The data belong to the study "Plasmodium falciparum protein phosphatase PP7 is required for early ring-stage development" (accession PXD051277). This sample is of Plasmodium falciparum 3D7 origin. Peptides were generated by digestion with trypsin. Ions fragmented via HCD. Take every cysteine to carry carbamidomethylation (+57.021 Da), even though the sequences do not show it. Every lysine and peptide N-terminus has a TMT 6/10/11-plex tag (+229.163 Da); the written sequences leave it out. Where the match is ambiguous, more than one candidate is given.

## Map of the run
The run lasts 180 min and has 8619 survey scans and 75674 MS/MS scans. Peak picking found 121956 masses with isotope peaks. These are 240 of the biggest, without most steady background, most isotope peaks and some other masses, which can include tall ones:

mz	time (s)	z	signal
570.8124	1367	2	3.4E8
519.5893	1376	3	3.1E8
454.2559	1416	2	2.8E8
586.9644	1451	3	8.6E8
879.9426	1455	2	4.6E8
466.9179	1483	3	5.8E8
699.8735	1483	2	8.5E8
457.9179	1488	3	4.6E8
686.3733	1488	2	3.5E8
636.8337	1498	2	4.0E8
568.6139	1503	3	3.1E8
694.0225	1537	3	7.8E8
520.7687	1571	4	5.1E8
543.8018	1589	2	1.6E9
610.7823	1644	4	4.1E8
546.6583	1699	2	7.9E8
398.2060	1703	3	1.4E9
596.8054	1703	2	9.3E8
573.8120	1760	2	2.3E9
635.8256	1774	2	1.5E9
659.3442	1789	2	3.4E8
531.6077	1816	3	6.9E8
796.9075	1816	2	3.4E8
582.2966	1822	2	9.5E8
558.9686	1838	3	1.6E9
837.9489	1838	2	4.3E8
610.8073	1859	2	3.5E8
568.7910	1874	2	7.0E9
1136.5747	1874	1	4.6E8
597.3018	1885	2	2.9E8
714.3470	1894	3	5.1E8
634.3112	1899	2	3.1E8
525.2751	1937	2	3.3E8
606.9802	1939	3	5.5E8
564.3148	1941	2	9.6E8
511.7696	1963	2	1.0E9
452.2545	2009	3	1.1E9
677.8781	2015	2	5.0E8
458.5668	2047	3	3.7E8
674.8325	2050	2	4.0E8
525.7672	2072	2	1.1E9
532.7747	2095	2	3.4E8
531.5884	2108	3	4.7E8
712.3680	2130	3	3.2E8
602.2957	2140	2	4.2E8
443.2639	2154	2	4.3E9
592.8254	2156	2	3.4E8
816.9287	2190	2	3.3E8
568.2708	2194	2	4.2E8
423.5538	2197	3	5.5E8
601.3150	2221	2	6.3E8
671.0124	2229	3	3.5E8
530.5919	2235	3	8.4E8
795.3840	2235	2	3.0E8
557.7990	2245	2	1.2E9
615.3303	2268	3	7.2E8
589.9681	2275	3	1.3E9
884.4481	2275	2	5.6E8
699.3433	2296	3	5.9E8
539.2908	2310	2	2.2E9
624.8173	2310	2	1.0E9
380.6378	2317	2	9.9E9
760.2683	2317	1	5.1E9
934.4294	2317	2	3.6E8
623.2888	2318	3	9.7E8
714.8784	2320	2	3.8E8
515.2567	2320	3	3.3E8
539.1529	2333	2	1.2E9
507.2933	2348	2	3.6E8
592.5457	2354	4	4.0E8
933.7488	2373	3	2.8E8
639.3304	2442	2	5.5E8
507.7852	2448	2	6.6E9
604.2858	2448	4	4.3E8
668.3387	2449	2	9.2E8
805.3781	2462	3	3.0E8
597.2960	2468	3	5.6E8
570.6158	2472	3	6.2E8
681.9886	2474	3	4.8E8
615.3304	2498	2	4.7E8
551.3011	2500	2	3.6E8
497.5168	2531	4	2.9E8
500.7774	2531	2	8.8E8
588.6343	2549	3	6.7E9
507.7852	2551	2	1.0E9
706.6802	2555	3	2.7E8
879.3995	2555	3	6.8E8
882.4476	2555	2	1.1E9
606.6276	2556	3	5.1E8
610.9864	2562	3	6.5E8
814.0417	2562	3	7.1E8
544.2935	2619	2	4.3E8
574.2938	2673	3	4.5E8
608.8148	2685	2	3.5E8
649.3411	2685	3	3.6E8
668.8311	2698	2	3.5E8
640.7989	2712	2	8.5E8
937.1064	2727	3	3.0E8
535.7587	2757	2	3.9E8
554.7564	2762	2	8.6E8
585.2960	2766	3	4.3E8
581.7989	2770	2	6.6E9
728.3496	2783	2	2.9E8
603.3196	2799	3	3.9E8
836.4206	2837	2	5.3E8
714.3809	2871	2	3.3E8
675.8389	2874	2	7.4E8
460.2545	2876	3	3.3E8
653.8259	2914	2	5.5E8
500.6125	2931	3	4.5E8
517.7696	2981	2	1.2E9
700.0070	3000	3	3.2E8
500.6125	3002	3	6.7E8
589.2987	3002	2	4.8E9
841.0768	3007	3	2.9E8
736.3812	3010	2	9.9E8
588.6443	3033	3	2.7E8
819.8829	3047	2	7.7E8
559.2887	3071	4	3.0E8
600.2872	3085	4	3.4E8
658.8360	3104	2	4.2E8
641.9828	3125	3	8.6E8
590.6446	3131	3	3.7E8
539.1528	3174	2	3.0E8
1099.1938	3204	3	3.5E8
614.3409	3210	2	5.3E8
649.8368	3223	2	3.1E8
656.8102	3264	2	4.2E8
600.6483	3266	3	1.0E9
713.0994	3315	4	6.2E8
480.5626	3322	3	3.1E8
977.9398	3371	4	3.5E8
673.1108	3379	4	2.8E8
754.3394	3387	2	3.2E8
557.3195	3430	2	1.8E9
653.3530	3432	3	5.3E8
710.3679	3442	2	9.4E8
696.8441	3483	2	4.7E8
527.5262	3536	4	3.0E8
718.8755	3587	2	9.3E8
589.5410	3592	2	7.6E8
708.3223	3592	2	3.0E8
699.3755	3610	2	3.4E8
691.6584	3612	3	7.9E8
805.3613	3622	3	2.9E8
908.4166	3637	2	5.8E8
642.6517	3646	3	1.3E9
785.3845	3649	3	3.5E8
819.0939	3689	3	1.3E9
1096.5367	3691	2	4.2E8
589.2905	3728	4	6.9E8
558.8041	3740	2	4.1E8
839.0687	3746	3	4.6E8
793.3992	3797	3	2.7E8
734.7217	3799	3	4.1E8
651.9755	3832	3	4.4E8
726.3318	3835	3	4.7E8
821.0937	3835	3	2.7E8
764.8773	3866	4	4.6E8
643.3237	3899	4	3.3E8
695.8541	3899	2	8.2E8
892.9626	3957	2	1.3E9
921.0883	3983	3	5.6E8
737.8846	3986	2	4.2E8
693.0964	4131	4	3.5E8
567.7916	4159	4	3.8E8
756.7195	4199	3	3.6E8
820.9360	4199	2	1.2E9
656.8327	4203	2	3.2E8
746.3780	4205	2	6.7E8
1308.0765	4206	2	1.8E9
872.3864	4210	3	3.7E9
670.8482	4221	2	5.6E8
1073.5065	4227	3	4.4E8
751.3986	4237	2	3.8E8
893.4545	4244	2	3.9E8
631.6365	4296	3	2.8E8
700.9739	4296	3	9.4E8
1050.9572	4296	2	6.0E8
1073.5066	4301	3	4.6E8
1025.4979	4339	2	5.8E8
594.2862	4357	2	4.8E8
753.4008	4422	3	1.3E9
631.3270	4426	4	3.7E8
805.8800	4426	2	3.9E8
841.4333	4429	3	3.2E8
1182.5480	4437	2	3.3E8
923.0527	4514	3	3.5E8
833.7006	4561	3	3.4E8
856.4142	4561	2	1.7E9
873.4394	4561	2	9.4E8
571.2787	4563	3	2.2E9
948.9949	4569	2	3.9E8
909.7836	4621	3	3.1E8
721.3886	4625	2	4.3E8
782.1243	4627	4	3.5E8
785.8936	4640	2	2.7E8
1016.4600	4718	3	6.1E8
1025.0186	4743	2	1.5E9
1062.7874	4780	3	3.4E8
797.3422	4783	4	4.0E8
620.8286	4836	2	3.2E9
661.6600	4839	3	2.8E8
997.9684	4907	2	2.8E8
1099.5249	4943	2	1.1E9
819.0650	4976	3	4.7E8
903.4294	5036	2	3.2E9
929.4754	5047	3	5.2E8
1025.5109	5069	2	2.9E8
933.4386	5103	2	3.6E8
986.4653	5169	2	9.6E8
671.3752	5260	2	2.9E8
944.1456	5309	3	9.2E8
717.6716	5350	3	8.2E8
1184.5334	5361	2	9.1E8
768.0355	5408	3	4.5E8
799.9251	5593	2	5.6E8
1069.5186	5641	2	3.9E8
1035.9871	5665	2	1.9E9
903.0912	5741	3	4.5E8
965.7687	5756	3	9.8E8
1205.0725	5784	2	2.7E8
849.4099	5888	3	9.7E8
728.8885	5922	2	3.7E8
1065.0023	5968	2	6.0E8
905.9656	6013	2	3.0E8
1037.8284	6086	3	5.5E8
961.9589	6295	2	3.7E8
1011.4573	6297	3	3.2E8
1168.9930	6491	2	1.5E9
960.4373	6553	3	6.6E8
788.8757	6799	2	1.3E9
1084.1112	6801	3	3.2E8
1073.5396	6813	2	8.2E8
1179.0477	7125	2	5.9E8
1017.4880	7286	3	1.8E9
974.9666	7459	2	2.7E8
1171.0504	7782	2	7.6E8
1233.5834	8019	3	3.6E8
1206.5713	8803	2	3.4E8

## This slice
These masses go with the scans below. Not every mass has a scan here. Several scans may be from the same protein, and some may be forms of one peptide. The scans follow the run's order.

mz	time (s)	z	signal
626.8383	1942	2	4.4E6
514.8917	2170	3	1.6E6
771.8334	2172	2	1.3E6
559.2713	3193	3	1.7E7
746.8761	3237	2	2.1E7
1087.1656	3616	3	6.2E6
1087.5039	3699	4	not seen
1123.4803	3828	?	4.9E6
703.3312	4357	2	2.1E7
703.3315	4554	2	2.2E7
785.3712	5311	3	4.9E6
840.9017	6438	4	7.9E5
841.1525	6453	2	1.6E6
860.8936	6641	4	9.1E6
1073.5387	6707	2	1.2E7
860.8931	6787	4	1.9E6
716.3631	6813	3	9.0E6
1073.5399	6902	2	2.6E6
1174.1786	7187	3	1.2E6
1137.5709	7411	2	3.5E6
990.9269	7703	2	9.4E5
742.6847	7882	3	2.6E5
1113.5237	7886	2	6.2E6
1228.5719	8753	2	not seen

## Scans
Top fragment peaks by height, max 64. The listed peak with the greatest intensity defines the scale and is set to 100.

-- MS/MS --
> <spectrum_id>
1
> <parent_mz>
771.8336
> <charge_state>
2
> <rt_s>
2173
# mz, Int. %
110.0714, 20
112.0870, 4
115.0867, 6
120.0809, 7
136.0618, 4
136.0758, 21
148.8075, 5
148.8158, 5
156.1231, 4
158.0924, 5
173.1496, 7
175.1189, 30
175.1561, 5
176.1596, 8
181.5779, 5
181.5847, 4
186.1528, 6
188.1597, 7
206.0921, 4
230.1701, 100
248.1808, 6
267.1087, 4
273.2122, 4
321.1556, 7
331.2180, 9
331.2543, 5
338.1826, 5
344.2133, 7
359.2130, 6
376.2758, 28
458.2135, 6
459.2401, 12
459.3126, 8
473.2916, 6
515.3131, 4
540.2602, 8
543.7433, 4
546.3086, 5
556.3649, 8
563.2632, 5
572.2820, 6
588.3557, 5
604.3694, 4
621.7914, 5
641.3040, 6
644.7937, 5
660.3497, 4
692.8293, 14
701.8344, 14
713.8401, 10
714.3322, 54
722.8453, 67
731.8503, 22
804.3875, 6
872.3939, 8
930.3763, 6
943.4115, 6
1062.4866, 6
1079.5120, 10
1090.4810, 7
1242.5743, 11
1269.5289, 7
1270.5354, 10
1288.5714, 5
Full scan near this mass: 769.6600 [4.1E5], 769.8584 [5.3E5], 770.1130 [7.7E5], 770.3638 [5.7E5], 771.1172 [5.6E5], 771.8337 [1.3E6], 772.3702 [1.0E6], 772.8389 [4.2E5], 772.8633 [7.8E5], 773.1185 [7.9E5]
Best hit: ERCES[+79.9663]SFYR (high); else ERCESS[+79.9663]FYR (very low)
Positional isomers that this scan does not fully resolve.
Protein: Small heat shock protein, putative (PF3D7_1304500, Q8IES0)
Labelled peaks (top candidate):
175.1189  y1
338.1826  y2
572.2820  y4
359.2130  b1
515.3131  b2
804.3875  b4
158.0924  y1-NH3
321.1556  y2-NH3
641.3040  y5-H3PO4
930.3763  y7-H3PO4
543.7433  y8-H3PO4++
331.2180  a1
722.8453  parent-H3PO4++
112.0870  imm(R-NH3)
120.0809  imm(F)
136.0758  imm(Y)
230.1701  tag ion

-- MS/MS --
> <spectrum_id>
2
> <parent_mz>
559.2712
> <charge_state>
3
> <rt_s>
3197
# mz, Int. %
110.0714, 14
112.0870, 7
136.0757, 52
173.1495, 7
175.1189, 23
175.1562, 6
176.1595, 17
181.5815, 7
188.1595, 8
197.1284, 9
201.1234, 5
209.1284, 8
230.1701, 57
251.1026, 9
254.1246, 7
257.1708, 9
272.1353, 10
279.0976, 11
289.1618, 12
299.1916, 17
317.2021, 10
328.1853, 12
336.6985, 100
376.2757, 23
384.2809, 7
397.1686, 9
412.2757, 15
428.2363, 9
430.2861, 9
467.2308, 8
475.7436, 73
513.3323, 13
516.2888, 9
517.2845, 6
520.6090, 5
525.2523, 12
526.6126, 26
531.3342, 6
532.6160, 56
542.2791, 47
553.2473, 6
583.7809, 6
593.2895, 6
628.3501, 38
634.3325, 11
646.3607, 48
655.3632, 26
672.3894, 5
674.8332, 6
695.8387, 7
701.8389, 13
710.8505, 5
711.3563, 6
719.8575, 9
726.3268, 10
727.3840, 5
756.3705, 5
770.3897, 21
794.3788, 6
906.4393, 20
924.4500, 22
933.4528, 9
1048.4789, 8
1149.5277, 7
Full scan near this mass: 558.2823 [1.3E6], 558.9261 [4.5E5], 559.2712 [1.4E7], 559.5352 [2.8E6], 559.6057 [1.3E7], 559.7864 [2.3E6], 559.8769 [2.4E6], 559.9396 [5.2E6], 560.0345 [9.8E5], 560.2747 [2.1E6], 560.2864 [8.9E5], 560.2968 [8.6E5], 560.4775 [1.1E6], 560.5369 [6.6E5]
Best hit: S[+79.9663]LTDYDINRNR (high)
Protein: Small heat shock protein, putative (PF3D7_1304500, Q8IES0)
Labelled peaks:
175.1189  y1
289.1618  y2
672.3894  y5
336.6985  y5++
475.7436  y7++
583.7809  y9++
397.1686  b1
726.3268  b4
272.1353  y2-NH3
428.2363  y3-NH3
542.2791  y4-NH3
655.3632  y5-NH3
328.1853  y5-NH3++
770.3897  y6-NH3
933.4528  y7-NH3
467.2308  y7-NH3++
1048.4789  y8-NH3
1149.5277  y9-NH3
412.2757  b2-H3PO4
593.2895  b3-H2O
628.3501  b4-H3PO4
906.4393  b6-H3PO4
526.6126  parent-H3PO4+++
251.1026  int DY-CO
279.0976  int DY
112.0870  imm(R-NH3)
136.0757  imm(Y)
230.1701  tag ion

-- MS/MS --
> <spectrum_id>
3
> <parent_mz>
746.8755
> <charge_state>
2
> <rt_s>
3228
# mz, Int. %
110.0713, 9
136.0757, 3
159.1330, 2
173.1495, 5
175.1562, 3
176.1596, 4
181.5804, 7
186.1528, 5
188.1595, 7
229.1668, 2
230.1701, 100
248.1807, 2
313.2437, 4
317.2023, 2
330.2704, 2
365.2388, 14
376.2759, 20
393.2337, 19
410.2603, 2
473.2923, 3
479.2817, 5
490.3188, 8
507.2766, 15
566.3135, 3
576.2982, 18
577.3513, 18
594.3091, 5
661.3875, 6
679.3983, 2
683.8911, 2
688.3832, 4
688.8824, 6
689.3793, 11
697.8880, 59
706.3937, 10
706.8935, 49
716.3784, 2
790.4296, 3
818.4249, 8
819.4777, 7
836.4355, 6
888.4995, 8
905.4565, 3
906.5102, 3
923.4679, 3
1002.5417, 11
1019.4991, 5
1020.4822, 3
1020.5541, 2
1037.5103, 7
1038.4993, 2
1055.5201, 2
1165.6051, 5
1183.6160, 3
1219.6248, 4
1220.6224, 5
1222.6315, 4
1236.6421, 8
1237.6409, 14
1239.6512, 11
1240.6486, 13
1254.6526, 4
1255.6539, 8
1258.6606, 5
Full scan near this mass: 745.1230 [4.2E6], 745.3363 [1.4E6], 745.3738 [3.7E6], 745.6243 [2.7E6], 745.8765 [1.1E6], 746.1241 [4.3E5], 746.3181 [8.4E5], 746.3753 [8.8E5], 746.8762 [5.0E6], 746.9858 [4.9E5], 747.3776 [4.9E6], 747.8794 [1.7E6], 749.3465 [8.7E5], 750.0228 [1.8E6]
Best hit: YNS[+79.9663]LESNK (very high)
Protein: Protein PF3D7_1417600 (PF14_0175, Q8ILR9)
Labelled peaks:
376.2759  y1
490.3188  y2
577.3513  y3
706.3937  y4
819.4777  y5
393.2337  b1
507.2766  b2
473.2923  y2-NH3
688.3832  y4-H2O
888.4995  y6-H3PO4
1002.5417  y7-H3PO4
576.2982  b3-H3PO4
689.3793  b4-H3PO4
818.4249  b5-H3PO4
905.4565  b6-H3PO4
1019.4991  b7-H3PO4
365.2388  a1
479.2817  a2
697.8880  parent-H3PO4++
136.0757  imm(Y)
230.1701  tag ion

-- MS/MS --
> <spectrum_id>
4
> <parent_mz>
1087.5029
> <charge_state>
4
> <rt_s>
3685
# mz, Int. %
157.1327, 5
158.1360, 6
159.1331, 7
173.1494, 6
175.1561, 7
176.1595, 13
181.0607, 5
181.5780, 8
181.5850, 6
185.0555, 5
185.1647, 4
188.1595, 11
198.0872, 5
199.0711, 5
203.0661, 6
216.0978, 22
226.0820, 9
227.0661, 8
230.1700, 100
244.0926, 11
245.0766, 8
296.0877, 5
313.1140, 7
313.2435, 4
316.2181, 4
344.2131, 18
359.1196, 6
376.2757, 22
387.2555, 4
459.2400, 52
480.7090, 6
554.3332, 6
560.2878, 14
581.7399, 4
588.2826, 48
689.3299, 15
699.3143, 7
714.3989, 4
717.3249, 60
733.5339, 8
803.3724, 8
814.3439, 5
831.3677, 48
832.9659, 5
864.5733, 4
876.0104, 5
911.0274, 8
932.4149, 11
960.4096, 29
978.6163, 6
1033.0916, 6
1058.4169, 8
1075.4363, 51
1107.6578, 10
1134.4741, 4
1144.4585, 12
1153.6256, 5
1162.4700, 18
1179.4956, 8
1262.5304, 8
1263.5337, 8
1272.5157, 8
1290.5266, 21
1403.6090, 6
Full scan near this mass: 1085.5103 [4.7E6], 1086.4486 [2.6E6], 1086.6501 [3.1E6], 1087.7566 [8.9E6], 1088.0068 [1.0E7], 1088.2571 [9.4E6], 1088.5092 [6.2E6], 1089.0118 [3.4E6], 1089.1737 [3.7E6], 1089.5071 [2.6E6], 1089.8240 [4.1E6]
Best hit: NDEEENEAS[+79.9663]DLMITYCDRHVS[+79.9663]LINILVNM[+15.9949]FK (very low); else NDEEENEAS[+79.9663]DLMIT[+79.9663]YCDRHVSLINILVNM[+15.9949]FK (very low); else NDEEENEAS[+79.9663]DLMITY[+79.9663]CDRHVSLINILVNM[+15.9949]FK (very low); else NDEEENEASDLMITY[+79.9663]CDRHVS[+79.9663]LINILVNM[+15.9949]FK (very low)
Positional isomers that this scan does not fully resolve.
Protein: Protein PF3D7_1417600 (PF14_0175, Q8ILR9), if the peptide is right
Labelled peaks (top candidate):
376.2757  y1
344.2131  b1
459.2400  b2
588.2826  b3
717.3249  b4
960.4096  b6
699.3143  b4-H2O
316.2181  a1
560.2878  a3
689.3299  a4
932.4149  a6
230.1700  tag ion

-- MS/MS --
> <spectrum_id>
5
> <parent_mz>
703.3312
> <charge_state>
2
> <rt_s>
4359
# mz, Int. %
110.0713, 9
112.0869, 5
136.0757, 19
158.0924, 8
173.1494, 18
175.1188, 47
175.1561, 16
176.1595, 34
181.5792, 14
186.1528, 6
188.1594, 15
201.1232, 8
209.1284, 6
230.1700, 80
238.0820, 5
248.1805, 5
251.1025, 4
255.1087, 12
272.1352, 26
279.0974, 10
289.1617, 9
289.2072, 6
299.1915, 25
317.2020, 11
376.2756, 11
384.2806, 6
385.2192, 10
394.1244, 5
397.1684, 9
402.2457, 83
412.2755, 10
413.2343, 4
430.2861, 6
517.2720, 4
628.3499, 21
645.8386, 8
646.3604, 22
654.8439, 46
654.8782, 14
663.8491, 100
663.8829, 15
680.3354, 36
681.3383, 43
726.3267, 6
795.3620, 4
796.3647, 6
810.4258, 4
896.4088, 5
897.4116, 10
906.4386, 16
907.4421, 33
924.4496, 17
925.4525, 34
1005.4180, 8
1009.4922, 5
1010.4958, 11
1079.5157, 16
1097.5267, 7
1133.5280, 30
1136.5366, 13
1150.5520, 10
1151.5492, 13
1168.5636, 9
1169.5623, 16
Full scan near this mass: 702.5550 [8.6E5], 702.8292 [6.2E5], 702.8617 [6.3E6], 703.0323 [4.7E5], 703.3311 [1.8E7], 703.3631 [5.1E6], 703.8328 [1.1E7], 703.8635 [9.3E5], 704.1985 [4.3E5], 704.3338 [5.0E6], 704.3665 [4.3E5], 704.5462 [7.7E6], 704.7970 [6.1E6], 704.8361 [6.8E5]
Against scan 2, the neutral mass is about 270.14 Da lighter. Shared peaks include that scan's b1, b4, y1 and y2. Shifted by that mass: that scan's y5 to 402.2457 (y3 here).
Best hit: S[+79.9663]LTDYDINR (very high)
Protein: Small heat shock protein, putative (PF3D7_1304500, Q8IES0)
Labelled peaks:
175.1188  y1
289.1617  y2
402.2457  y3
517.2720  y4
680.3354  y5
795.3620  y6
896.4088  y7
1009.4922  y8
397.1684  b1
726.3267  b4
158.0924  y1-NH3
272.1352  y2-NH3
385.2192  y3-NH3
412.2755  b2-H3PO4
628.3499  b4-H3PO4
906.4386  b6-H3PO4
394.1244  int DYD
112.0869  imm(R-NH3)
136.0757  imm(Y)
230.1700  tag ion

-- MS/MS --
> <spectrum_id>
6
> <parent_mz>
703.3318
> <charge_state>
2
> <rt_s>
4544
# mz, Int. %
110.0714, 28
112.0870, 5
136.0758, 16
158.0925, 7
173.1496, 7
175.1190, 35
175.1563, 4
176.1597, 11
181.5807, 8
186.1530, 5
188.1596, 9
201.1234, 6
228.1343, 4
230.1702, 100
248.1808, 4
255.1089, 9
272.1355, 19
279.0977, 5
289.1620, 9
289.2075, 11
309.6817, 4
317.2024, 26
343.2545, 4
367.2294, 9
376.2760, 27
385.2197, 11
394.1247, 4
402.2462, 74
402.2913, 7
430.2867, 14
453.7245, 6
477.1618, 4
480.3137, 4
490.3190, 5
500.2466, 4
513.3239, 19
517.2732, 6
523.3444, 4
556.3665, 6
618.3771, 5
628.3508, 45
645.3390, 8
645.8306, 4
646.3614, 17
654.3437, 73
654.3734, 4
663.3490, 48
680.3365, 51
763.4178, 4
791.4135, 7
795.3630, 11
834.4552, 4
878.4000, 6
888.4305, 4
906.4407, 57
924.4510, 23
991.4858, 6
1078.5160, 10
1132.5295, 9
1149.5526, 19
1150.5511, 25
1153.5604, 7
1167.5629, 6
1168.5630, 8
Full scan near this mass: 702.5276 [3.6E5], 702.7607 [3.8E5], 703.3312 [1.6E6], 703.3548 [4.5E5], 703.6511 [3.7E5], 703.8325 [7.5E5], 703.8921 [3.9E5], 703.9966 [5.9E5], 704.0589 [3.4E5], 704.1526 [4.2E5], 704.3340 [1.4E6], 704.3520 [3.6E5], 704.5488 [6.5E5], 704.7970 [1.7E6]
Same precursor as scan 5, but 3 min later. A modification may sit on another residue here, which would move the fragments between the two sites. The peaks in common include scan 5's y1, y2, y3, y4, y5 and y6.
Best hit: SLT[+79.9663]DYDINR (very high)
Protein: Small heat shock protein, putative (PF3D7_1304500, Q8IES0)
Labelled peaks:
175.1190  y1
289.1620  y2
402.2462  y3
517.2732  y4
680.3365  y5
795.3630  y6
317.2024  b1
430.2867  b2
158.0925  y1-NH3
272.1355  y2-NH3
385.2197  y3-NH3
500.2466  y4-NH3
878.4000  y7-H3PO4
991.4858  y8-H3PO4
513.3239  b3-H3PO4
628.3508  b4-H3PO4
791.4135  b5-H3PO4
906.4407  b6-H3PO4
289.2075  a1
402.2913  a2
654.3437  parent-H3PO4++
228.1343  int IN
279.0977  int DY
394.1247  int DYD
112.0870  imm(R-NH3)
136.0758  imm(Y)
230.1702  tag ion

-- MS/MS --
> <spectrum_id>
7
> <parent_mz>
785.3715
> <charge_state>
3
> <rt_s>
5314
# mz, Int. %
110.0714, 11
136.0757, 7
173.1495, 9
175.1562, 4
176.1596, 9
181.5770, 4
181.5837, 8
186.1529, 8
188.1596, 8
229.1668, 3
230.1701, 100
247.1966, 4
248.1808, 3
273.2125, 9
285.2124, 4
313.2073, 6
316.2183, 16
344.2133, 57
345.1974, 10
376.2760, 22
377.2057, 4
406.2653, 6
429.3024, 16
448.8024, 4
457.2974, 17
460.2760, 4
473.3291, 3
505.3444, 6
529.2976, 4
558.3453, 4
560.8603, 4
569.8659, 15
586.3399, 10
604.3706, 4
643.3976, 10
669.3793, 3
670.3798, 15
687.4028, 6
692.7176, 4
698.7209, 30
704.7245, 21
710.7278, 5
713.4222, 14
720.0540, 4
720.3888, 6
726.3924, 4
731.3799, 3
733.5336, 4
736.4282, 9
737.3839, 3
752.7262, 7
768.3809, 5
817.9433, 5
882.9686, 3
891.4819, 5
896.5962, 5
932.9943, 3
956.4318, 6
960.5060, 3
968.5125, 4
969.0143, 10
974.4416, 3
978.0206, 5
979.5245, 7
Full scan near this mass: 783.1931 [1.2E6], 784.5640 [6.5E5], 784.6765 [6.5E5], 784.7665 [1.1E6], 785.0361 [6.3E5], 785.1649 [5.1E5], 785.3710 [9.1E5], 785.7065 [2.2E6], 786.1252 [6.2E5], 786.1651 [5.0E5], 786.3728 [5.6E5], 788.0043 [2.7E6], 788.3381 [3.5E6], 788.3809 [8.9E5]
Best hit: M[+15.9949]FS[+79.9663]S[+79.9663]ENDELYKK (high)
Protein: Protein PF3D7_1417600 (PF14_0175, Q8ILR9)
Labelled peaks:
376.2760  y1
733.5336  y2
896.5962  y3
448.8024  y3++
505.3444  y4++
569.8659  y5++
377.2057  b1
560.8603  y5-H2O++
460.2760  b2-CH4SO
136.0757  imm(Y)
230.1701  tag ion

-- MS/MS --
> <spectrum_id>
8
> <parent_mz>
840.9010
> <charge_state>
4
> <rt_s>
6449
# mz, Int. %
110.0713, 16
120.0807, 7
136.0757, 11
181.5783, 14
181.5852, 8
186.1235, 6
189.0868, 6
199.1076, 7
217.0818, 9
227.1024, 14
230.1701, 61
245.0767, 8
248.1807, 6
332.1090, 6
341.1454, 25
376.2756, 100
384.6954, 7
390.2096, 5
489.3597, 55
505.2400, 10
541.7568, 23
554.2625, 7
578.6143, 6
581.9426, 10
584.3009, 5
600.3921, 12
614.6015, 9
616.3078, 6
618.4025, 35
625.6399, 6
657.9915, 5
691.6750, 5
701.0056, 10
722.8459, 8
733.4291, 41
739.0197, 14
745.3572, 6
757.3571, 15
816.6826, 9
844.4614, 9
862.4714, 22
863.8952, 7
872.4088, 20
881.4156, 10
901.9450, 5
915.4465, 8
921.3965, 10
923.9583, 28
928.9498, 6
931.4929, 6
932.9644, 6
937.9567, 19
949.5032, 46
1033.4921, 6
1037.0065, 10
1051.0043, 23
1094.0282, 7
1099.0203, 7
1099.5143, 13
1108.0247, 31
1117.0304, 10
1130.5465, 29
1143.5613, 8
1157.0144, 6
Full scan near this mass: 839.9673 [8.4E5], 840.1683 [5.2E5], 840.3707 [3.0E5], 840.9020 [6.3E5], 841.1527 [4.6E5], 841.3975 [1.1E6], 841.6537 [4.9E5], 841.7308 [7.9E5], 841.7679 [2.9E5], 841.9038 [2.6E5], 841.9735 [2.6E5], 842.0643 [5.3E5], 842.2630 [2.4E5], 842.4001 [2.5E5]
Best hit: ERCESSFYRS[+79.9663]FTLPENVSEDEIK (low); else ERCES[+79.9663]SFYRSFTLPENVSEDEIK (very low); else ERCESS[+79.9663]FYRSFTLPENVSEDEIK (very low)
Positional isomers that this scan does not fully resolve.
Protein: Small heat shock protein, putative (PF3D7_1304500, Q8IES0)
Labelled peaks (top candidate):
376.2756  y1
489.3597  y2
618.4025  y3
733.4291  y4
862.4714  y5
949.5032  y6
1037.0065  y15++
691.6750  y15+++
722.8459  b9++
1157.0144  b16++
600.3921  y3-H2O
844.4614  y5-H2O
931.4929  y6-H2O
554.2625  b7-H2O++
757.3571  b10-H3PO4++
881.4156  b12-H3PO4++
921.3965  b12-H2O++
937.9567  b13-H3PO4++
1051.0043  b15-H3PO4++
1108.0247  b16-H3PO4++
189.0868  int ES-CO
199.1076  int PE-CO
217.0818  int ES
227.1024  int PE
245.0767  int ED
332.1090  int SED
341.1454  int PEN
120.0807  imm(F)
136.0757  imm(Y)
230.1701  tag ion

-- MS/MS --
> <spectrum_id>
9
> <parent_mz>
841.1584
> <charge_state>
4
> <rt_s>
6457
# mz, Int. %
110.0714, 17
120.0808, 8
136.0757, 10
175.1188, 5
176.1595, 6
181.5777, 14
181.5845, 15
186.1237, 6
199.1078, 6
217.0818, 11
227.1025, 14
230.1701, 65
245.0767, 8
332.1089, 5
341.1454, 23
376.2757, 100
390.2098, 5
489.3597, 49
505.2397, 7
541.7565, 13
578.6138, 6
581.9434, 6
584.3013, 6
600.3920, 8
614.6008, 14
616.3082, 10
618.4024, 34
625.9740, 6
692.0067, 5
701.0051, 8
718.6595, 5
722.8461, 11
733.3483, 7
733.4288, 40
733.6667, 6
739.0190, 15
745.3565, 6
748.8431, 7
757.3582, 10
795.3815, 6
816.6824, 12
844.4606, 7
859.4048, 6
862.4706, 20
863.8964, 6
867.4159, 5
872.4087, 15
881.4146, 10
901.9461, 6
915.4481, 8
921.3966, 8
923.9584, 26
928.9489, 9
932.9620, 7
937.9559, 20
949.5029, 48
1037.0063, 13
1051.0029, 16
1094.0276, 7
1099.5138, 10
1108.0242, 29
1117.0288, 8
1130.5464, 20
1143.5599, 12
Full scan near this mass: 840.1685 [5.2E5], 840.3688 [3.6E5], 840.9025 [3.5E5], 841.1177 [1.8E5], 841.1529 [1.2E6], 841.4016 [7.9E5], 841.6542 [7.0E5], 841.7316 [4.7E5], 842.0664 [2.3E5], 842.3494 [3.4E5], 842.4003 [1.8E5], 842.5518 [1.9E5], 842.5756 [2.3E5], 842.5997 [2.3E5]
Best hit: ERCESSFYRS[+79.9663]FTLPENVSEDEIK isolated at M+1 (low); else ERCES[+79.9663]SFYRSFTLPENVSEDEIK isolated at M+1 (very low); else ERCESS[+79.9663]FYRSFTLPENVSEDEIK isolated at M+1 (very low); else ERCESSFYRSFT[+79.9663]LPENVSEDEIK isolated at M+1 (very low)
Positional isomers that this scan does not fully resolve.
Protein: Small heat shock protein, putative (PF3D7_1304500, Q8IES0)
Labelled peaks (top candidate):
376.2757  y1
489.3597  y2
618.4024  y3
733.4288  y4
862.4706  y5
949.5029  y6
1037.0063  y15++
722.8461  b9++
733.6667  b15+++
600.3920  y3-H2O
844.4606  y5-H2O
757.3582  b10-H3PO4++
881.4146  b12-H3PO4++
921.3966  b12-H2O++
937.9559  b13-H3PO4++
1051.0029  b15-H3PO4++
1108.0242  b16-H3PO4++
199.1078  int PE-CO
217.0818  int ES
227.1025  int PE
245.0767  int ED
332.1089  int SED
341.1454  int PEN
120.0808  imm(F)
136.0757  imm(Y)
230.1701  tag ion

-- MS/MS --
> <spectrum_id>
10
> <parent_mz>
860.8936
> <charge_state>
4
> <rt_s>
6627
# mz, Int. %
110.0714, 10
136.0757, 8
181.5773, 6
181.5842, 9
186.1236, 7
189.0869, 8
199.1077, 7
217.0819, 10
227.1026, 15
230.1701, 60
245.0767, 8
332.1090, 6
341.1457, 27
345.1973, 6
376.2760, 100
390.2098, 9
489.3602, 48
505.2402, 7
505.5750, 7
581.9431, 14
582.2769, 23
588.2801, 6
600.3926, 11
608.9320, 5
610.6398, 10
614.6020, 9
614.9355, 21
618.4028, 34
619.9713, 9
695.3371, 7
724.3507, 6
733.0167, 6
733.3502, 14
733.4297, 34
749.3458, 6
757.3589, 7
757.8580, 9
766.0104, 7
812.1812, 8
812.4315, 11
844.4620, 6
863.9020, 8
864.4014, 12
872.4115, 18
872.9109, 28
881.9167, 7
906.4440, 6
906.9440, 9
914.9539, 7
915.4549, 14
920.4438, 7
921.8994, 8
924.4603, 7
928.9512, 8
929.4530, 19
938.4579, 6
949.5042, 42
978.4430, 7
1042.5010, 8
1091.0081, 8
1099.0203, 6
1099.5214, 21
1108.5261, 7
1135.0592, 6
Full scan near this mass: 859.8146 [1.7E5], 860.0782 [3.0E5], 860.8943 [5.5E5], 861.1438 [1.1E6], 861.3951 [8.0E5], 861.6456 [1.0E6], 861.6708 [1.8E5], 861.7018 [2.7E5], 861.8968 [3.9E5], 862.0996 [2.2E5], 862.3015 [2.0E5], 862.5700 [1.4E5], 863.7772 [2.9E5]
Best hit: ERCESSFYRS[+79.9663]FT[+79.9663]LPENVSEDEIK (very low); else ERCES[+79.9663]SFYRSFT[+79.9663]LPENVSEDEIK (very low); else ERCESS[+79.9663]FYRSFT[+79.9663]LPENVSEDEIK (very low); else ERCESSFY[+79.9663]RS[+79.9663]FTLPENVSEDEIK (very low)
Positional isomers that this scan does not fully resolve.
Protein: Small heat shock protein, putative (PF3D7_1304500, Q8IES0), if the peptide is right
Labelled peaks (top candidate):
376.2760  y1
489.3602  y2
618.4028  y3
733.4297  y4
949.5042  y6
978.4430  b6
600.3926  y3-H2O
844.4620  y5-H2O
906.4440  y13-H2O++
757.3589  b10-H3PO4++
332.1090  int SED
341.1457  int PEN
136.0757  imm(Y)
230.1701  tag ion
757.8580  b10-H3PO4++ isotope
906.9440  y13-H2O++ isotope

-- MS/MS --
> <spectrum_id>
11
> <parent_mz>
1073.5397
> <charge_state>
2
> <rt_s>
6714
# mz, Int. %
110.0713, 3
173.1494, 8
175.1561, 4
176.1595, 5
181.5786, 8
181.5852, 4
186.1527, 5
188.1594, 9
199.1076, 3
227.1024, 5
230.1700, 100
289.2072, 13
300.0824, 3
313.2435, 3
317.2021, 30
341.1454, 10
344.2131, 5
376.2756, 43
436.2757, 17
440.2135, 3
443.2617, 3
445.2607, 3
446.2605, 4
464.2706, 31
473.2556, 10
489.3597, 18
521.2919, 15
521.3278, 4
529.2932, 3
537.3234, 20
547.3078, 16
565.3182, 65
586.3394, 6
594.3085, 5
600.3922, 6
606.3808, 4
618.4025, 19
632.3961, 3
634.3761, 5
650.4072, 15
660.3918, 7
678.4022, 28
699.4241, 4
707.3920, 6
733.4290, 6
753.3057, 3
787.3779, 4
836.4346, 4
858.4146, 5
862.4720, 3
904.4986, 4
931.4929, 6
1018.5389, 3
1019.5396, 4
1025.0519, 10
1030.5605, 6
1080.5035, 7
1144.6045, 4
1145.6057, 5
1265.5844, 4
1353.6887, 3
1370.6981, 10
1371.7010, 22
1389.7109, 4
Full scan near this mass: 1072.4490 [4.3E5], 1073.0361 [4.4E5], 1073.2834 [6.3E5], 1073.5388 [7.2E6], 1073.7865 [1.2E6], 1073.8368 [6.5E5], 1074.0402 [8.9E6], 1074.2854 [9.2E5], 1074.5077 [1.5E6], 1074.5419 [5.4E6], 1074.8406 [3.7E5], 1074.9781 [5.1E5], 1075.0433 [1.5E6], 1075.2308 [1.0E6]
Best hit: SFTLPENVS[+79.9663]EDEIK (very high)
Protein: Small heat shock protein, putative (PF3D7_1304500, Q8IES0)
Labelled peaks:
376.2756  y1
489.3597  y2
618.4025  y3
733.4290  y4
862.4720  y5
317.2021  b1
464.2706  b2
565.3182  b3
678.4022  b4
904.4986  b6
1018.5389  b7
600.3922  y3-H2O
931.4929  y6-H3PO4
1030.5605  y7-H3PO4
1144.6045  y8-H3PO4
1370.6981  y10-H3PO4
446.2605  b2-H2O
547.3078  b3-H2O
660.3918  b4-H2O
289.2072  a1
436.2757  a2
537.3234  a3
650.4072  a4
199.1076  int PE-CO
227.1024  int PE
341.1454  int PEN
440.2135  int PENV
230.1700  tag ion
1019.5396  b7 isotope
1145.6057  y8-H3PO4 isotope

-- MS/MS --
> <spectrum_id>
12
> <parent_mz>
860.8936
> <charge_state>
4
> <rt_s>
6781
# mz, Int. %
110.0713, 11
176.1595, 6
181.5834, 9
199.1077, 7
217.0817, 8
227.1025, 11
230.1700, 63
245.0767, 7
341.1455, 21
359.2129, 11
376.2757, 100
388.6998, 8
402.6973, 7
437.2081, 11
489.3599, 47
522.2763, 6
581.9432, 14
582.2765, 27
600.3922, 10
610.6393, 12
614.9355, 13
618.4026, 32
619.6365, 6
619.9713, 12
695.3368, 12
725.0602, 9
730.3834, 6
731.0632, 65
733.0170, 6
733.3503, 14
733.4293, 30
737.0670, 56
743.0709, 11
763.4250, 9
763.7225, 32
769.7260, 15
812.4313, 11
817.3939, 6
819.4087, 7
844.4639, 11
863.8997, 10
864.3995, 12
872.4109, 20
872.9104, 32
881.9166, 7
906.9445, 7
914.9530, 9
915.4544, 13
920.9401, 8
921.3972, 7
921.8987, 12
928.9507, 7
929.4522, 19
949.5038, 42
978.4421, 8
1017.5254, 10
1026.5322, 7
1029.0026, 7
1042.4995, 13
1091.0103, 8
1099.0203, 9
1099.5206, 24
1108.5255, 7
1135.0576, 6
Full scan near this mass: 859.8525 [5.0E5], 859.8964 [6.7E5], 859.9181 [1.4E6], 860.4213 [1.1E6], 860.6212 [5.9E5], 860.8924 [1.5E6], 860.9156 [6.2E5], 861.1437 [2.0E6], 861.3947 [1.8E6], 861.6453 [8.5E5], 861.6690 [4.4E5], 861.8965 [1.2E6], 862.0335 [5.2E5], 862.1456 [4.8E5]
Best hit: ERCES[+79.9663]SFYRS[+79.9663]FTLPENVSEDEIK (very low); else ERCES[+79.9663]S[+79.9663]FYRSFTLPENVSEDEIK (very low); else ERCES[+79.9663]SFY[+79.9663]RSFTLPENVSEDEIK (very low); else ERCES[+79.9663]SFYRSFT[+79.9663]LPENVSEDEIK (very low)
Positional isomers that this scan does not fully resolve.
Protein: Small heat shock protein, putative (PF3D7_1304500, Q8IES0), if the peptide is right
Labelled peaks (top candidate):
376.2757  y1
489.3599  y2
618.4026  y3
733.4293  y4
949.5038  y6
359.2129  b1
402.6973  b4++
600.3922  y3-H2O
844.4639  y5-H2O
437.2081  b5-H3PO4++
921.3972  b12-H3PO4++
341.1455  int PEN
230.1700  tag ion
921.8987  b12-H3PO4++ isotope

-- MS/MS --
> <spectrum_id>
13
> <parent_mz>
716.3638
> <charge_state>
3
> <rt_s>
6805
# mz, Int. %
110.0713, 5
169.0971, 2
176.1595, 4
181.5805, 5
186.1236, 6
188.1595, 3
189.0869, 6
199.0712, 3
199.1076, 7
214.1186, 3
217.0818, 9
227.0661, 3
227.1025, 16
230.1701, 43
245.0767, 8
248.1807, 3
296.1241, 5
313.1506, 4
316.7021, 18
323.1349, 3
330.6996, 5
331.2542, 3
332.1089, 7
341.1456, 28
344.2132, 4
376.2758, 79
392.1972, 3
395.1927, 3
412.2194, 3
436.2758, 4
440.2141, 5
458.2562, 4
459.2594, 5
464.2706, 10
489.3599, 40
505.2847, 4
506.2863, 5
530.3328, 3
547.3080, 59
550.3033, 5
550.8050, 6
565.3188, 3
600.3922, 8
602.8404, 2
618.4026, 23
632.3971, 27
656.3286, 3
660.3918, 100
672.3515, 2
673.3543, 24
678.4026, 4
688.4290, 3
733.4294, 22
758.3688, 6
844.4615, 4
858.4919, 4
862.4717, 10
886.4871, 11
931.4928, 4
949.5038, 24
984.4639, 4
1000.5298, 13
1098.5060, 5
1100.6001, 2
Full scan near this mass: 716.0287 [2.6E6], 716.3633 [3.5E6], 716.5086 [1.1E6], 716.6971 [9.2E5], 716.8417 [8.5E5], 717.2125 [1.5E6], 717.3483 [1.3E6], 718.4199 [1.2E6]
Best hit: SFT[+79.9663]LPENVSEDEIK isolated at M+1 (very high)
Protein: Small heat shock protein, putative (PF3D7_1304500, Q8IES0)
Labelled peaks:
376.2758  y1
489.3599  y2
618.4026  y3
733.4294  y4
862.4717  y5
949.5038  y6
464.2706  b2
758.3688  b4
984.4639  b6
1098.5060  b7
600.3922  y3-H2O
844.4615  y5-H2O
931.4928  y6-H2O
547.3080  b3-H3PO4
660.3918  b4-H3PO4
886.4871  b6-H3PO4
1000.5298  b7-H3PO4
436.2758  a2
186.1236  int NV-CO
189.0869  int SE-CO
199.0712  int SE-H2O
199.1076  int PE-CO
214.1186  int NV
217.0818  int SE
227.0661  int ED-H2O
227.1025  int PE
245.0767  int ED
323.1349  int PEN-H2O
332.1089  int SED
341.1456  int PEN
440.2141  int PENV
230.1701  tag ion

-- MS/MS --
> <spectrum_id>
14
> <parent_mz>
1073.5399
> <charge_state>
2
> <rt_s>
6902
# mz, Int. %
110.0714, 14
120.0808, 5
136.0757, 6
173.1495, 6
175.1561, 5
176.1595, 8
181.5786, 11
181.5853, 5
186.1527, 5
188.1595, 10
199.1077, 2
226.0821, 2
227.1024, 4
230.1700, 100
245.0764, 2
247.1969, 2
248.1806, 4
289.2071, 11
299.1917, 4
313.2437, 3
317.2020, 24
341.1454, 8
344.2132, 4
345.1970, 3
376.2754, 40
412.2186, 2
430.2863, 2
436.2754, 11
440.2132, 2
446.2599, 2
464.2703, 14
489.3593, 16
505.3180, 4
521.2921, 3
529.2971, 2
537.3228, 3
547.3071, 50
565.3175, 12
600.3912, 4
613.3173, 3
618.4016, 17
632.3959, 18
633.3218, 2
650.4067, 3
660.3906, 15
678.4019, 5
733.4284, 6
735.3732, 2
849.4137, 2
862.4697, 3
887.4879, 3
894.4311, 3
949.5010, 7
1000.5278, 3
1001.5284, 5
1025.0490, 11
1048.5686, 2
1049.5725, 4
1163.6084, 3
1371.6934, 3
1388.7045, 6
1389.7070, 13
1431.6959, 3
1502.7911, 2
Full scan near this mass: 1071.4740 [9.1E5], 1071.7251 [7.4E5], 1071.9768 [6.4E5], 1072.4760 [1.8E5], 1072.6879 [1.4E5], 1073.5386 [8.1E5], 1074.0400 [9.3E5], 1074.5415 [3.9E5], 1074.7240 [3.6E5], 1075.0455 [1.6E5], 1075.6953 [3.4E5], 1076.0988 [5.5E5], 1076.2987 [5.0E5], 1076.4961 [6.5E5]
The same precursor as scan 11, but 3 min later. A modification may sit on another residue here, which would move the fragments between the two sites. Recurring here: scan 11's b1, b2, y1, y2, y3, y4 and y5.
Best hit: SFT[+79.9663]LPENVSEDEIK (very high)
Protein: Small heat shock protein, putative (PF3D7_1304500, Q8IES0)
Labelled peaks:
376.2754  y1
489.3593  y2
618.4016  y3
733.4284  y4
862.4697  y5
949.5010  y6
1048.5686  y7
1388.7045  y10
317.2020  b1
464.2703  b2
600.3912  y3-H2O
1371.6934  y10-NH3
446.2599  b2-H2O
547.3071  b3-H3PO4
660.3906  b4-H3PO4
1000.5278  b7-H3PO4
289.2071  a1
436.2754  a2
199.1077  int PE-CO
227.1024  int PE
245.0764  int ED
341.1454  int PEN
440.2132  int PENV
120.0808  imm(F)
230.1700  tag ion

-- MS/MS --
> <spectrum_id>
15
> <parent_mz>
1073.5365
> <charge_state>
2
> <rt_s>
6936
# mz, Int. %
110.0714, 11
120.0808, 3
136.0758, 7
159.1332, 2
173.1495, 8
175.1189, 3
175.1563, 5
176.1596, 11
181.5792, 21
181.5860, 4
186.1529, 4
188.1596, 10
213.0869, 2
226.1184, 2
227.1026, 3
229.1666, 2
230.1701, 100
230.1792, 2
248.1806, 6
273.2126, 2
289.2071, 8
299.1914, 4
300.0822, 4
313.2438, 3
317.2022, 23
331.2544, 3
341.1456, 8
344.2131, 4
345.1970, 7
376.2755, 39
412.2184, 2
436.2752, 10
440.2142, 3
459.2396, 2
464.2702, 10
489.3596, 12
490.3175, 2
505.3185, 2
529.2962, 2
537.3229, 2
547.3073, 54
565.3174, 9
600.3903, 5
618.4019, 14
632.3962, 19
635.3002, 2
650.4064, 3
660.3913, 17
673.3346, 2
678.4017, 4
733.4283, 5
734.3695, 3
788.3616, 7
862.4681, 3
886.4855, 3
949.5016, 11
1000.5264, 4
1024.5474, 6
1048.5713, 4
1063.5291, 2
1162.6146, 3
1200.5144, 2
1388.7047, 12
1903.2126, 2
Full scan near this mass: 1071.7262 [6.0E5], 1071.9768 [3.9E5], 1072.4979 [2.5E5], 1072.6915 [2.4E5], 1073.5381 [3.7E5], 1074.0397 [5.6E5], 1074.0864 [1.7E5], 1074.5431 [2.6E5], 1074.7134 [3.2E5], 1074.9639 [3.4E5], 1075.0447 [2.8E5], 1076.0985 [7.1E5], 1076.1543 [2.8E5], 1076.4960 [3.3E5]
Same precursor as scan 11, but 4 min later. A modification may sit on another residue here, which would move the fragments between the two sites. Shared peaks include scan 11's b1, b2, y1, y2, y3, y4 and y5.
Best hit: SFT[+79.9663]LPENVSEDEIK (very high)
Protein: Small heat shock protein, putative (PF3D7_1304500, Q8IES0)
Labelled peaks:
376.2755  y1
489.3596  y2
618.4019  y3
733.4283  y4
862.4681  y5
949.5016  y6
1048.5713  y7
1162.6146  y8
1388.7047  y10
317.2022  b1
464.2702  b2
600.3903  y3-H2O
547.3073  b3-H3PO4
660.3913  b4-H3PO4
886.4855  b6-H3PO4
1000.5264  b7-H3PO4
289.2071  a1
436.2752  a2
1024.5474  parent-H3PO4++
227.1026  int PE
341.1456  int PEN
440.2142  int PENV
120.0808  imm(F)
230.1701  tag ion

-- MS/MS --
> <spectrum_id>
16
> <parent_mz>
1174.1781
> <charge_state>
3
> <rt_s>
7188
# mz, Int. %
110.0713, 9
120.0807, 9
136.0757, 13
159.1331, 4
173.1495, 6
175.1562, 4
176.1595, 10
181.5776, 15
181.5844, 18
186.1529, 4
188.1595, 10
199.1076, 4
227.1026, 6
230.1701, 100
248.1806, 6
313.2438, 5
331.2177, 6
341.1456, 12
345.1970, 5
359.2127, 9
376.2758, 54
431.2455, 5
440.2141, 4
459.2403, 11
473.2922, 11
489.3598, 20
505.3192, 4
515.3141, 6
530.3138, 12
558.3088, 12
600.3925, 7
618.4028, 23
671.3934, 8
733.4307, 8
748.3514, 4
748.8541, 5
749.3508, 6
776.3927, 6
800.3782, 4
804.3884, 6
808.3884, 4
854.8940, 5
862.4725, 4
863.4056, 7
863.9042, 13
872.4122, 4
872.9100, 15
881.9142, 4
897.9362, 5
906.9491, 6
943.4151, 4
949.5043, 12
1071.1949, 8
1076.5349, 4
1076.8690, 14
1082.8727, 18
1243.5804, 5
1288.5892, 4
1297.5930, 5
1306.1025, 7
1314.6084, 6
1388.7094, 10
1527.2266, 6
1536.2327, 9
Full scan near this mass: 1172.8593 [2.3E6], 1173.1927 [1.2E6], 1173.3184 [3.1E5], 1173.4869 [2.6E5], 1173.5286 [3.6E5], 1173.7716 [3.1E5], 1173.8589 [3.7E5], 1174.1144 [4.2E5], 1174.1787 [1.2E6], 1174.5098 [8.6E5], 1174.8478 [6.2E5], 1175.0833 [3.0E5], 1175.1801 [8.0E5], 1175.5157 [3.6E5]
Best hit: ERCES[+79.9663]S[+79.9663]FYRS[+79.9663]FTLPENVSEDEIK (very low); else ERCES[+79.9663]SFYRS[+79.9663]FT[+79.9663]LPENVSEDEIK (very low); else ERCES[+79.9663]SFY[+79.9663]RS[+79.9663]FTLPENVSEDEIK (very low); else ERCES[+79.9663]S[+79.9663]FYRSFT[+79.9663]LPENVSEDEIK (very low)
Positional isomers that this scan does not fully resolve.
Protein: Small heat shock protein, putative (PF3D7_1304500, Q8IES0), if the peptide is right
Labelled peaks (top candidate):
376.2758  y1
489.3598  y2
618.4028  y3
733.4307  y4
862.4725  y5
949.5043  y6
1388.7094  y10
359.2127  b1
515.3141  b2
804.3884  b4
600.3925  y3-H2O
331.2177  a1
776.3927  a4
341.1456  int PEN
440.2141  int PENV
120.0807  imm(F)
136.0757  imm(Y)
230.1701  tag ion

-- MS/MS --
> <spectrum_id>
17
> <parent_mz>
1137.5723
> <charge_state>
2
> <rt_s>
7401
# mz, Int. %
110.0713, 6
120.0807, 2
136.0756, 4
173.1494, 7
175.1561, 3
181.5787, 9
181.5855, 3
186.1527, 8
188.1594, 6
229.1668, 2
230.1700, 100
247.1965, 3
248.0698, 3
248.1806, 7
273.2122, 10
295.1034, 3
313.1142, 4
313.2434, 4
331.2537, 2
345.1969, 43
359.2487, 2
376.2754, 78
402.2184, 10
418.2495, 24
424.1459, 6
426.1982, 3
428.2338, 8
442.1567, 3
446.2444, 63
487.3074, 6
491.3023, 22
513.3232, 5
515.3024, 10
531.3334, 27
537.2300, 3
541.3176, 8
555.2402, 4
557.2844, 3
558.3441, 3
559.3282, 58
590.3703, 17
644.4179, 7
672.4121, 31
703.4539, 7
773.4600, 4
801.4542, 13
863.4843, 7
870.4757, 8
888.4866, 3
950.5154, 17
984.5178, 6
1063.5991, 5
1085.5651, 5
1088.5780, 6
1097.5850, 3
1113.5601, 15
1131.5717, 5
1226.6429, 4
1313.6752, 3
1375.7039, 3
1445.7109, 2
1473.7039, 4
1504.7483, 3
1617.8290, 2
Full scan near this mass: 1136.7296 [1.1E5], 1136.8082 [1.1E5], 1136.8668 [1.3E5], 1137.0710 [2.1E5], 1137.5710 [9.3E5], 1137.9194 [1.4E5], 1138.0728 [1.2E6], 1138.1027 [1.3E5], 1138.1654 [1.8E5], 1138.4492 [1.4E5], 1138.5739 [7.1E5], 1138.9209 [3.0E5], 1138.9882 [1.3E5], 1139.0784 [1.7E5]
Best hit: DTIIES[+79.9663]NEISCIVDK (very high)
Protein: Protein PF3D7_1417600 (PF14_0175, Q8ILR9)
Labelled peaks:
376.2754  y1
491.3023  y2
590.3703  y3
703.4539  y4
863.4843  y5
950.5154  y6
1063.5991  y7
345.1969  b1
446.2444  b2
559.3282  b3
672.4121  b4
801.4542  b5
359.2487  y1-NH3
1375.7039  y10-H3PO4
1504.7483  y11-H3PO4
1617.8290  y12-H3PO4
428.2338  b2-H2O
541.3176  b3-H2O
870.4757  b6-H3PO4
984.5178  b7-H3PO4
1113.5601  b8-H3PO4
1226.6429  b9-H3PO4
1313.6752  b10-H3PO4
418.2495  a2
531.3334  a3
644.4179  a4
773.4600  a5
1088.5780  parent-H3PO4++
248.0698  int SC
230.1700  tag ion

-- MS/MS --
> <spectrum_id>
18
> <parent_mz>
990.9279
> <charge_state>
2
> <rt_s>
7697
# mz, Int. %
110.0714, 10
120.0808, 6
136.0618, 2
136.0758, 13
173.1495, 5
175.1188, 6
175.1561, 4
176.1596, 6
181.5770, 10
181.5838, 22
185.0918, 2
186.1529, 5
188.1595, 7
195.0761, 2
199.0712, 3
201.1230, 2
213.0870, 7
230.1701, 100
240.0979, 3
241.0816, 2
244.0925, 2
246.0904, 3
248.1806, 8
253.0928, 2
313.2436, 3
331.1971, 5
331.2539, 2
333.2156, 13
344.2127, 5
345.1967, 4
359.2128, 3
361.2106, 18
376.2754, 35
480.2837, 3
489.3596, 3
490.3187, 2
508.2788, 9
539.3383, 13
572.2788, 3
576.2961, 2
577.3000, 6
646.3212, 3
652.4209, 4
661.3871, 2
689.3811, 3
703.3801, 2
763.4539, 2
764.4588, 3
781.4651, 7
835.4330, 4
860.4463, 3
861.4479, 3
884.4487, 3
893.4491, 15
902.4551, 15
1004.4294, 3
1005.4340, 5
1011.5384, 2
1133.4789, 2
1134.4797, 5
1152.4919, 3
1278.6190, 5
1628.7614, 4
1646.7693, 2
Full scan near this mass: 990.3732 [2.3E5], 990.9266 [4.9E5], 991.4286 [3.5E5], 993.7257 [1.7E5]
Best hit: MFS[+79.9663]S[+79.9663]ENDELYK (very high)
Protein: Protein PF3D7_1417600 (PF14_0175, Q8ILR9)
Labelled peaks:
376.2754  y1
539.3383  y2
652.4209  y3
781.4651  y4
361.2106  b1
508.2788  b2
763.4539  y4-H2O
577.3000  b3-H3PO4
333.2156  a1
480.2837  a2
120.0808  imm(F)
136.0758  imm(Y)
230.1701  tag ion

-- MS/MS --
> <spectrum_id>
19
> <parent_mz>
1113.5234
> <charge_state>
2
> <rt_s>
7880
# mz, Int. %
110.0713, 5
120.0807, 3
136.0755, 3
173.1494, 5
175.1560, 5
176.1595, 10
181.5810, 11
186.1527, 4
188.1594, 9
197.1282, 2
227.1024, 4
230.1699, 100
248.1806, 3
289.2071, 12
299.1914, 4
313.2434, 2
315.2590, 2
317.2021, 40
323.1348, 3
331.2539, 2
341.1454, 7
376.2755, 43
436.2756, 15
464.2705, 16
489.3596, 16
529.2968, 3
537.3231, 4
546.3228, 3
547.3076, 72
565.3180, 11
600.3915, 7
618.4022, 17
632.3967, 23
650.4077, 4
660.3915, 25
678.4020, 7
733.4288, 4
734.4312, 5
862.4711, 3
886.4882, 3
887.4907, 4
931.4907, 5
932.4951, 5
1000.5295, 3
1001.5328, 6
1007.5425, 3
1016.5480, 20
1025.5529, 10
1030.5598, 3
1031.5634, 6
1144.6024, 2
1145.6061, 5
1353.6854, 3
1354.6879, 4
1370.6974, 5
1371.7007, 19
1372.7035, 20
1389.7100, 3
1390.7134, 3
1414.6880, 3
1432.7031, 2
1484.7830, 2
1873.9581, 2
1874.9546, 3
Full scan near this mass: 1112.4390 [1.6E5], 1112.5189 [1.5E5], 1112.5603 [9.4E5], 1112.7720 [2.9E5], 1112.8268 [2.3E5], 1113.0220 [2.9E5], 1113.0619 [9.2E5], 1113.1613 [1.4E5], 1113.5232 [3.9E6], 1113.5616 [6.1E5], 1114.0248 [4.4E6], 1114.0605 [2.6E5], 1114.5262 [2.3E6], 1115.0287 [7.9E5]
Relative to scan 14, the neutral mass is about 79.97 Da heavier. Shared peaks include that scan's b1, b2, y1, y2, y3, y4 and y5.
Best hit: SFT[+79.9663]LPENVS[+79.9663]EDEIK (very high)
Protein: Small heat shock protein, putative (PF3D7_1304500, Q8IES0)
Labelled peaks:
376.2755  y1
489.3596  y2
618.4022  y3
733.4288  y4
862.4711  y5
317.2021  b1
464.2705  b2
600.3915  y3-H2O
931.4907  y6-H3PO4
1030.5598  y7-H3PO4
1144.6024  y8-H3PO4
1370.6974  y10-H3PO4
547.3076  b3-H3PO4
660.3915  b4-H3PO4
886.4882  b6-H3PO4
1000.5295  b7-H3PO4
289.2071  a1
436.2756  a2
227.1024  int PE
323.1348  int PEN-H2O
341.1454  int PEN
120.0807  imm(F)
230.1699  tag ion
932.4951  y6-H3PO4 isotope

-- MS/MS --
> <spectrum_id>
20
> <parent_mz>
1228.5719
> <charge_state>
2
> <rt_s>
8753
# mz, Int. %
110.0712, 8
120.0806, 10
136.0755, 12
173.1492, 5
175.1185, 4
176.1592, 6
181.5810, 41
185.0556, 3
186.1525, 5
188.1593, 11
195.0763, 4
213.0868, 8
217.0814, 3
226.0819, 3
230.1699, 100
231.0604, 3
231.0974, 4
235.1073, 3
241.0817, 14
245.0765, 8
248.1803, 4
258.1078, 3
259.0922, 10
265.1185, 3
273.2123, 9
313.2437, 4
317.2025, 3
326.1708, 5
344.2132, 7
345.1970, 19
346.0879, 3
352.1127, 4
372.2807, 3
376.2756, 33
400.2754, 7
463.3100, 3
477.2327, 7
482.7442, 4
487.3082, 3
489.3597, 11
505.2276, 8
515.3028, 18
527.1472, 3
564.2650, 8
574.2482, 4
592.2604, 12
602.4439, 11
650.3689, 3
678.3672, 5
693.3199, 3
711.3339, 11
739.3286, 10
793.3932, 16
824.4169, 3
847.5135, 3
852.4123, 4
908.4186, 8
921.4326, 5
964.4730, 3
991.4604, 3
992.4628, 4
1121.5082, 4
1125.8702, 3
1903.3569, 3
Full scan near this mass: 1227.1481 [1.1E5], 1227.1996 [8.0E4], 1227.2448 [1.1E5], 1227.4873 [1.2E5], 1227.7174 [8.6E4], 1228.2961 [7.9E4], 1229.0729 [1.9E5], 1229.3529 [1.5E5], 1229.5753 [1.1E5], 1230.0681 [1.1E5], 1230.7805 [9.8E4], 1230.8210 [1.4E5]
Best hit: DCSFLS[+79.9663]AEEFDEDILK (very high)
Protein: Uncharacterized protein (PF3D7_0411000, Q9U0H8)
Labelled peaks:
376.2756  y1
489.3597  y2
602.4439  y3
345.1970  b1
505.2276  b2
592.2604  b3
739.3286  b4
852.4123  b5
574.2482  b3-H2O
921.4326  b6-H3PO4
992.4628  b7-H3PO4
1121.5082  b8-H3PO4
317.2025  a1
477.2327  a2
564.2650  a3
711.3339  a4
824.4169  a5
120.0806  imm(F)
230.1699  tag ion

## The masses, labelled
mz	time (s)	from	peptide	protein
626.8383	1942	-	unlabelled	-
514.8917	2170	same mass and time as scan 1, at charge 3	ERCES[+79.9663]SFYR (site uncertain)	Small heat shock protein, putative (Q8IES0)
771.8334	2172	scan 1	ERCES[+79.9663]SFYR (site uncertain)	Small heat shock protein, putative (Q8IES0)
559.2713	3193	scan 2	S[+79.9663]LTDYDINRNR	Small heat shock protein, putative (Q8IES0)
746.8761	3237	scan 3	YNS[+79.9663]LESNK	PF14_0175
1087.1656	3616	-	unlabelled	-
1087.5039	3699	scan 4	NDEEENEAS[+79.9663]DLMITYCDRHVS[+79.9663]LINILVNM[+15.9949]FK (only a guess)	PF14_0175, if the peptide is right
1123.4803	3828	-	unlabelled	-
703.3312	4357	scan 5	S[+79.9663]LTDYDINR	Small heat shock protein, putative (Q8IES0)
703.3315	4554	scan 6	SLT[+79.9663]DYDINR	Small heat shock protein, putative (Q8IES0)
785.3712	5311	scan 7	M[+15.9949]FS[+79.9663]S[+79.9663]ENDELYKK	PF14_0175
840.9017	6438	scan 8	ERCESSFYRS[+79.9663]FTLPENVSEDEIK (site uncertain)	Small heat shock protein, putative (Q8IES0)
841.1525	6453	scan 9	ERCESSFYRS[+79.9663]FTLPENVSEDEIK isolated at M+1 (site uncertain)	Small heat shock protein, putative (Q8IES0)
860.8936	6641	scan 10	ERCESSFYRS[+79.9663]FT[+79.9663]LPENVSEDEIK (only a guess)	Small heat shock protein, putative (Q8IES0), if the peptide is right
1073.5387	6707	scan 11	SFTLPENVS[+79.9663]EDEIK	Small heat shock protein, putative (Q8IES0)
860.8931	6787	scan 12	ERCES[+79.9663]SFYRS[+79.9663]FTLPENVSEDEIK (only a guess)	Small heat shock protein, putative (Q8IES0), if the peptide is right
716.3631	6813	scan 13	SFT[+79.9663]LPENVSEDEIK isolated at M+1	Small heat shock protein, putative (Q8IES0)
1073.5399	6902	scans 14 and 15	SFT[+79.9663]LPENVSEDEIK	Small heat shock protein, putative (Q8IES0)
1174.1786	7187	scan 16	ERCES[+79.9663]S[+79.9663]FYRS[+79.9663]FTLPENVSEDEIK (only a guess)	Small heat shock protein, putative (Q8IES0), if the peptide is right
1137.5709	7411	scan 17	DTIIES[+79.9663]NEISCIVDK	PF14_0175
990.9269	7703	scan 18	MFS[+79.9663]S[+79.9663]ENDELYK	PF14_0175
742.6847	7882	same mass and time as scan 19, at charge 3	SFT[+79.9663]LPENVS[+79.9663]EDEIK	Small heat shock protein, putative (Q8IES0)
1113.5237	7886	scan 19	SFT[+79.9663]LPENVS[+79.9663]EDEIK	Small heat shock protein, putative (Q8IES0)
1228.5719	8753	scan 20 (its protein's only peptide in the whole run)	DCSFLS[+79.9663]AEEFDEDILK	Uncharacterized protein (Q9U0H8) (rests on one peptide)

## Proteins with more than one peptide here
- Scans 1, 2, 5, 6, 8, 9, 11, 13, 14, 15 and 19: 5 peptides of Small heat shock protein, putative (PF3D7_1304500, Q8IES0). These scans cover residues 71-81 and 161-183 of its 211 residues. Scans 10, 12 and 16 may belong here too.
- Scans 3, 7, 17 and 18: 4 peptides of Protein PF3D7_1417600 (PF14_0175, Q8ILR9). These scans cover residues 2730-2741, 2778-2792 and 2994-3001 of its 4662 residues. Scan 4 may belong here too.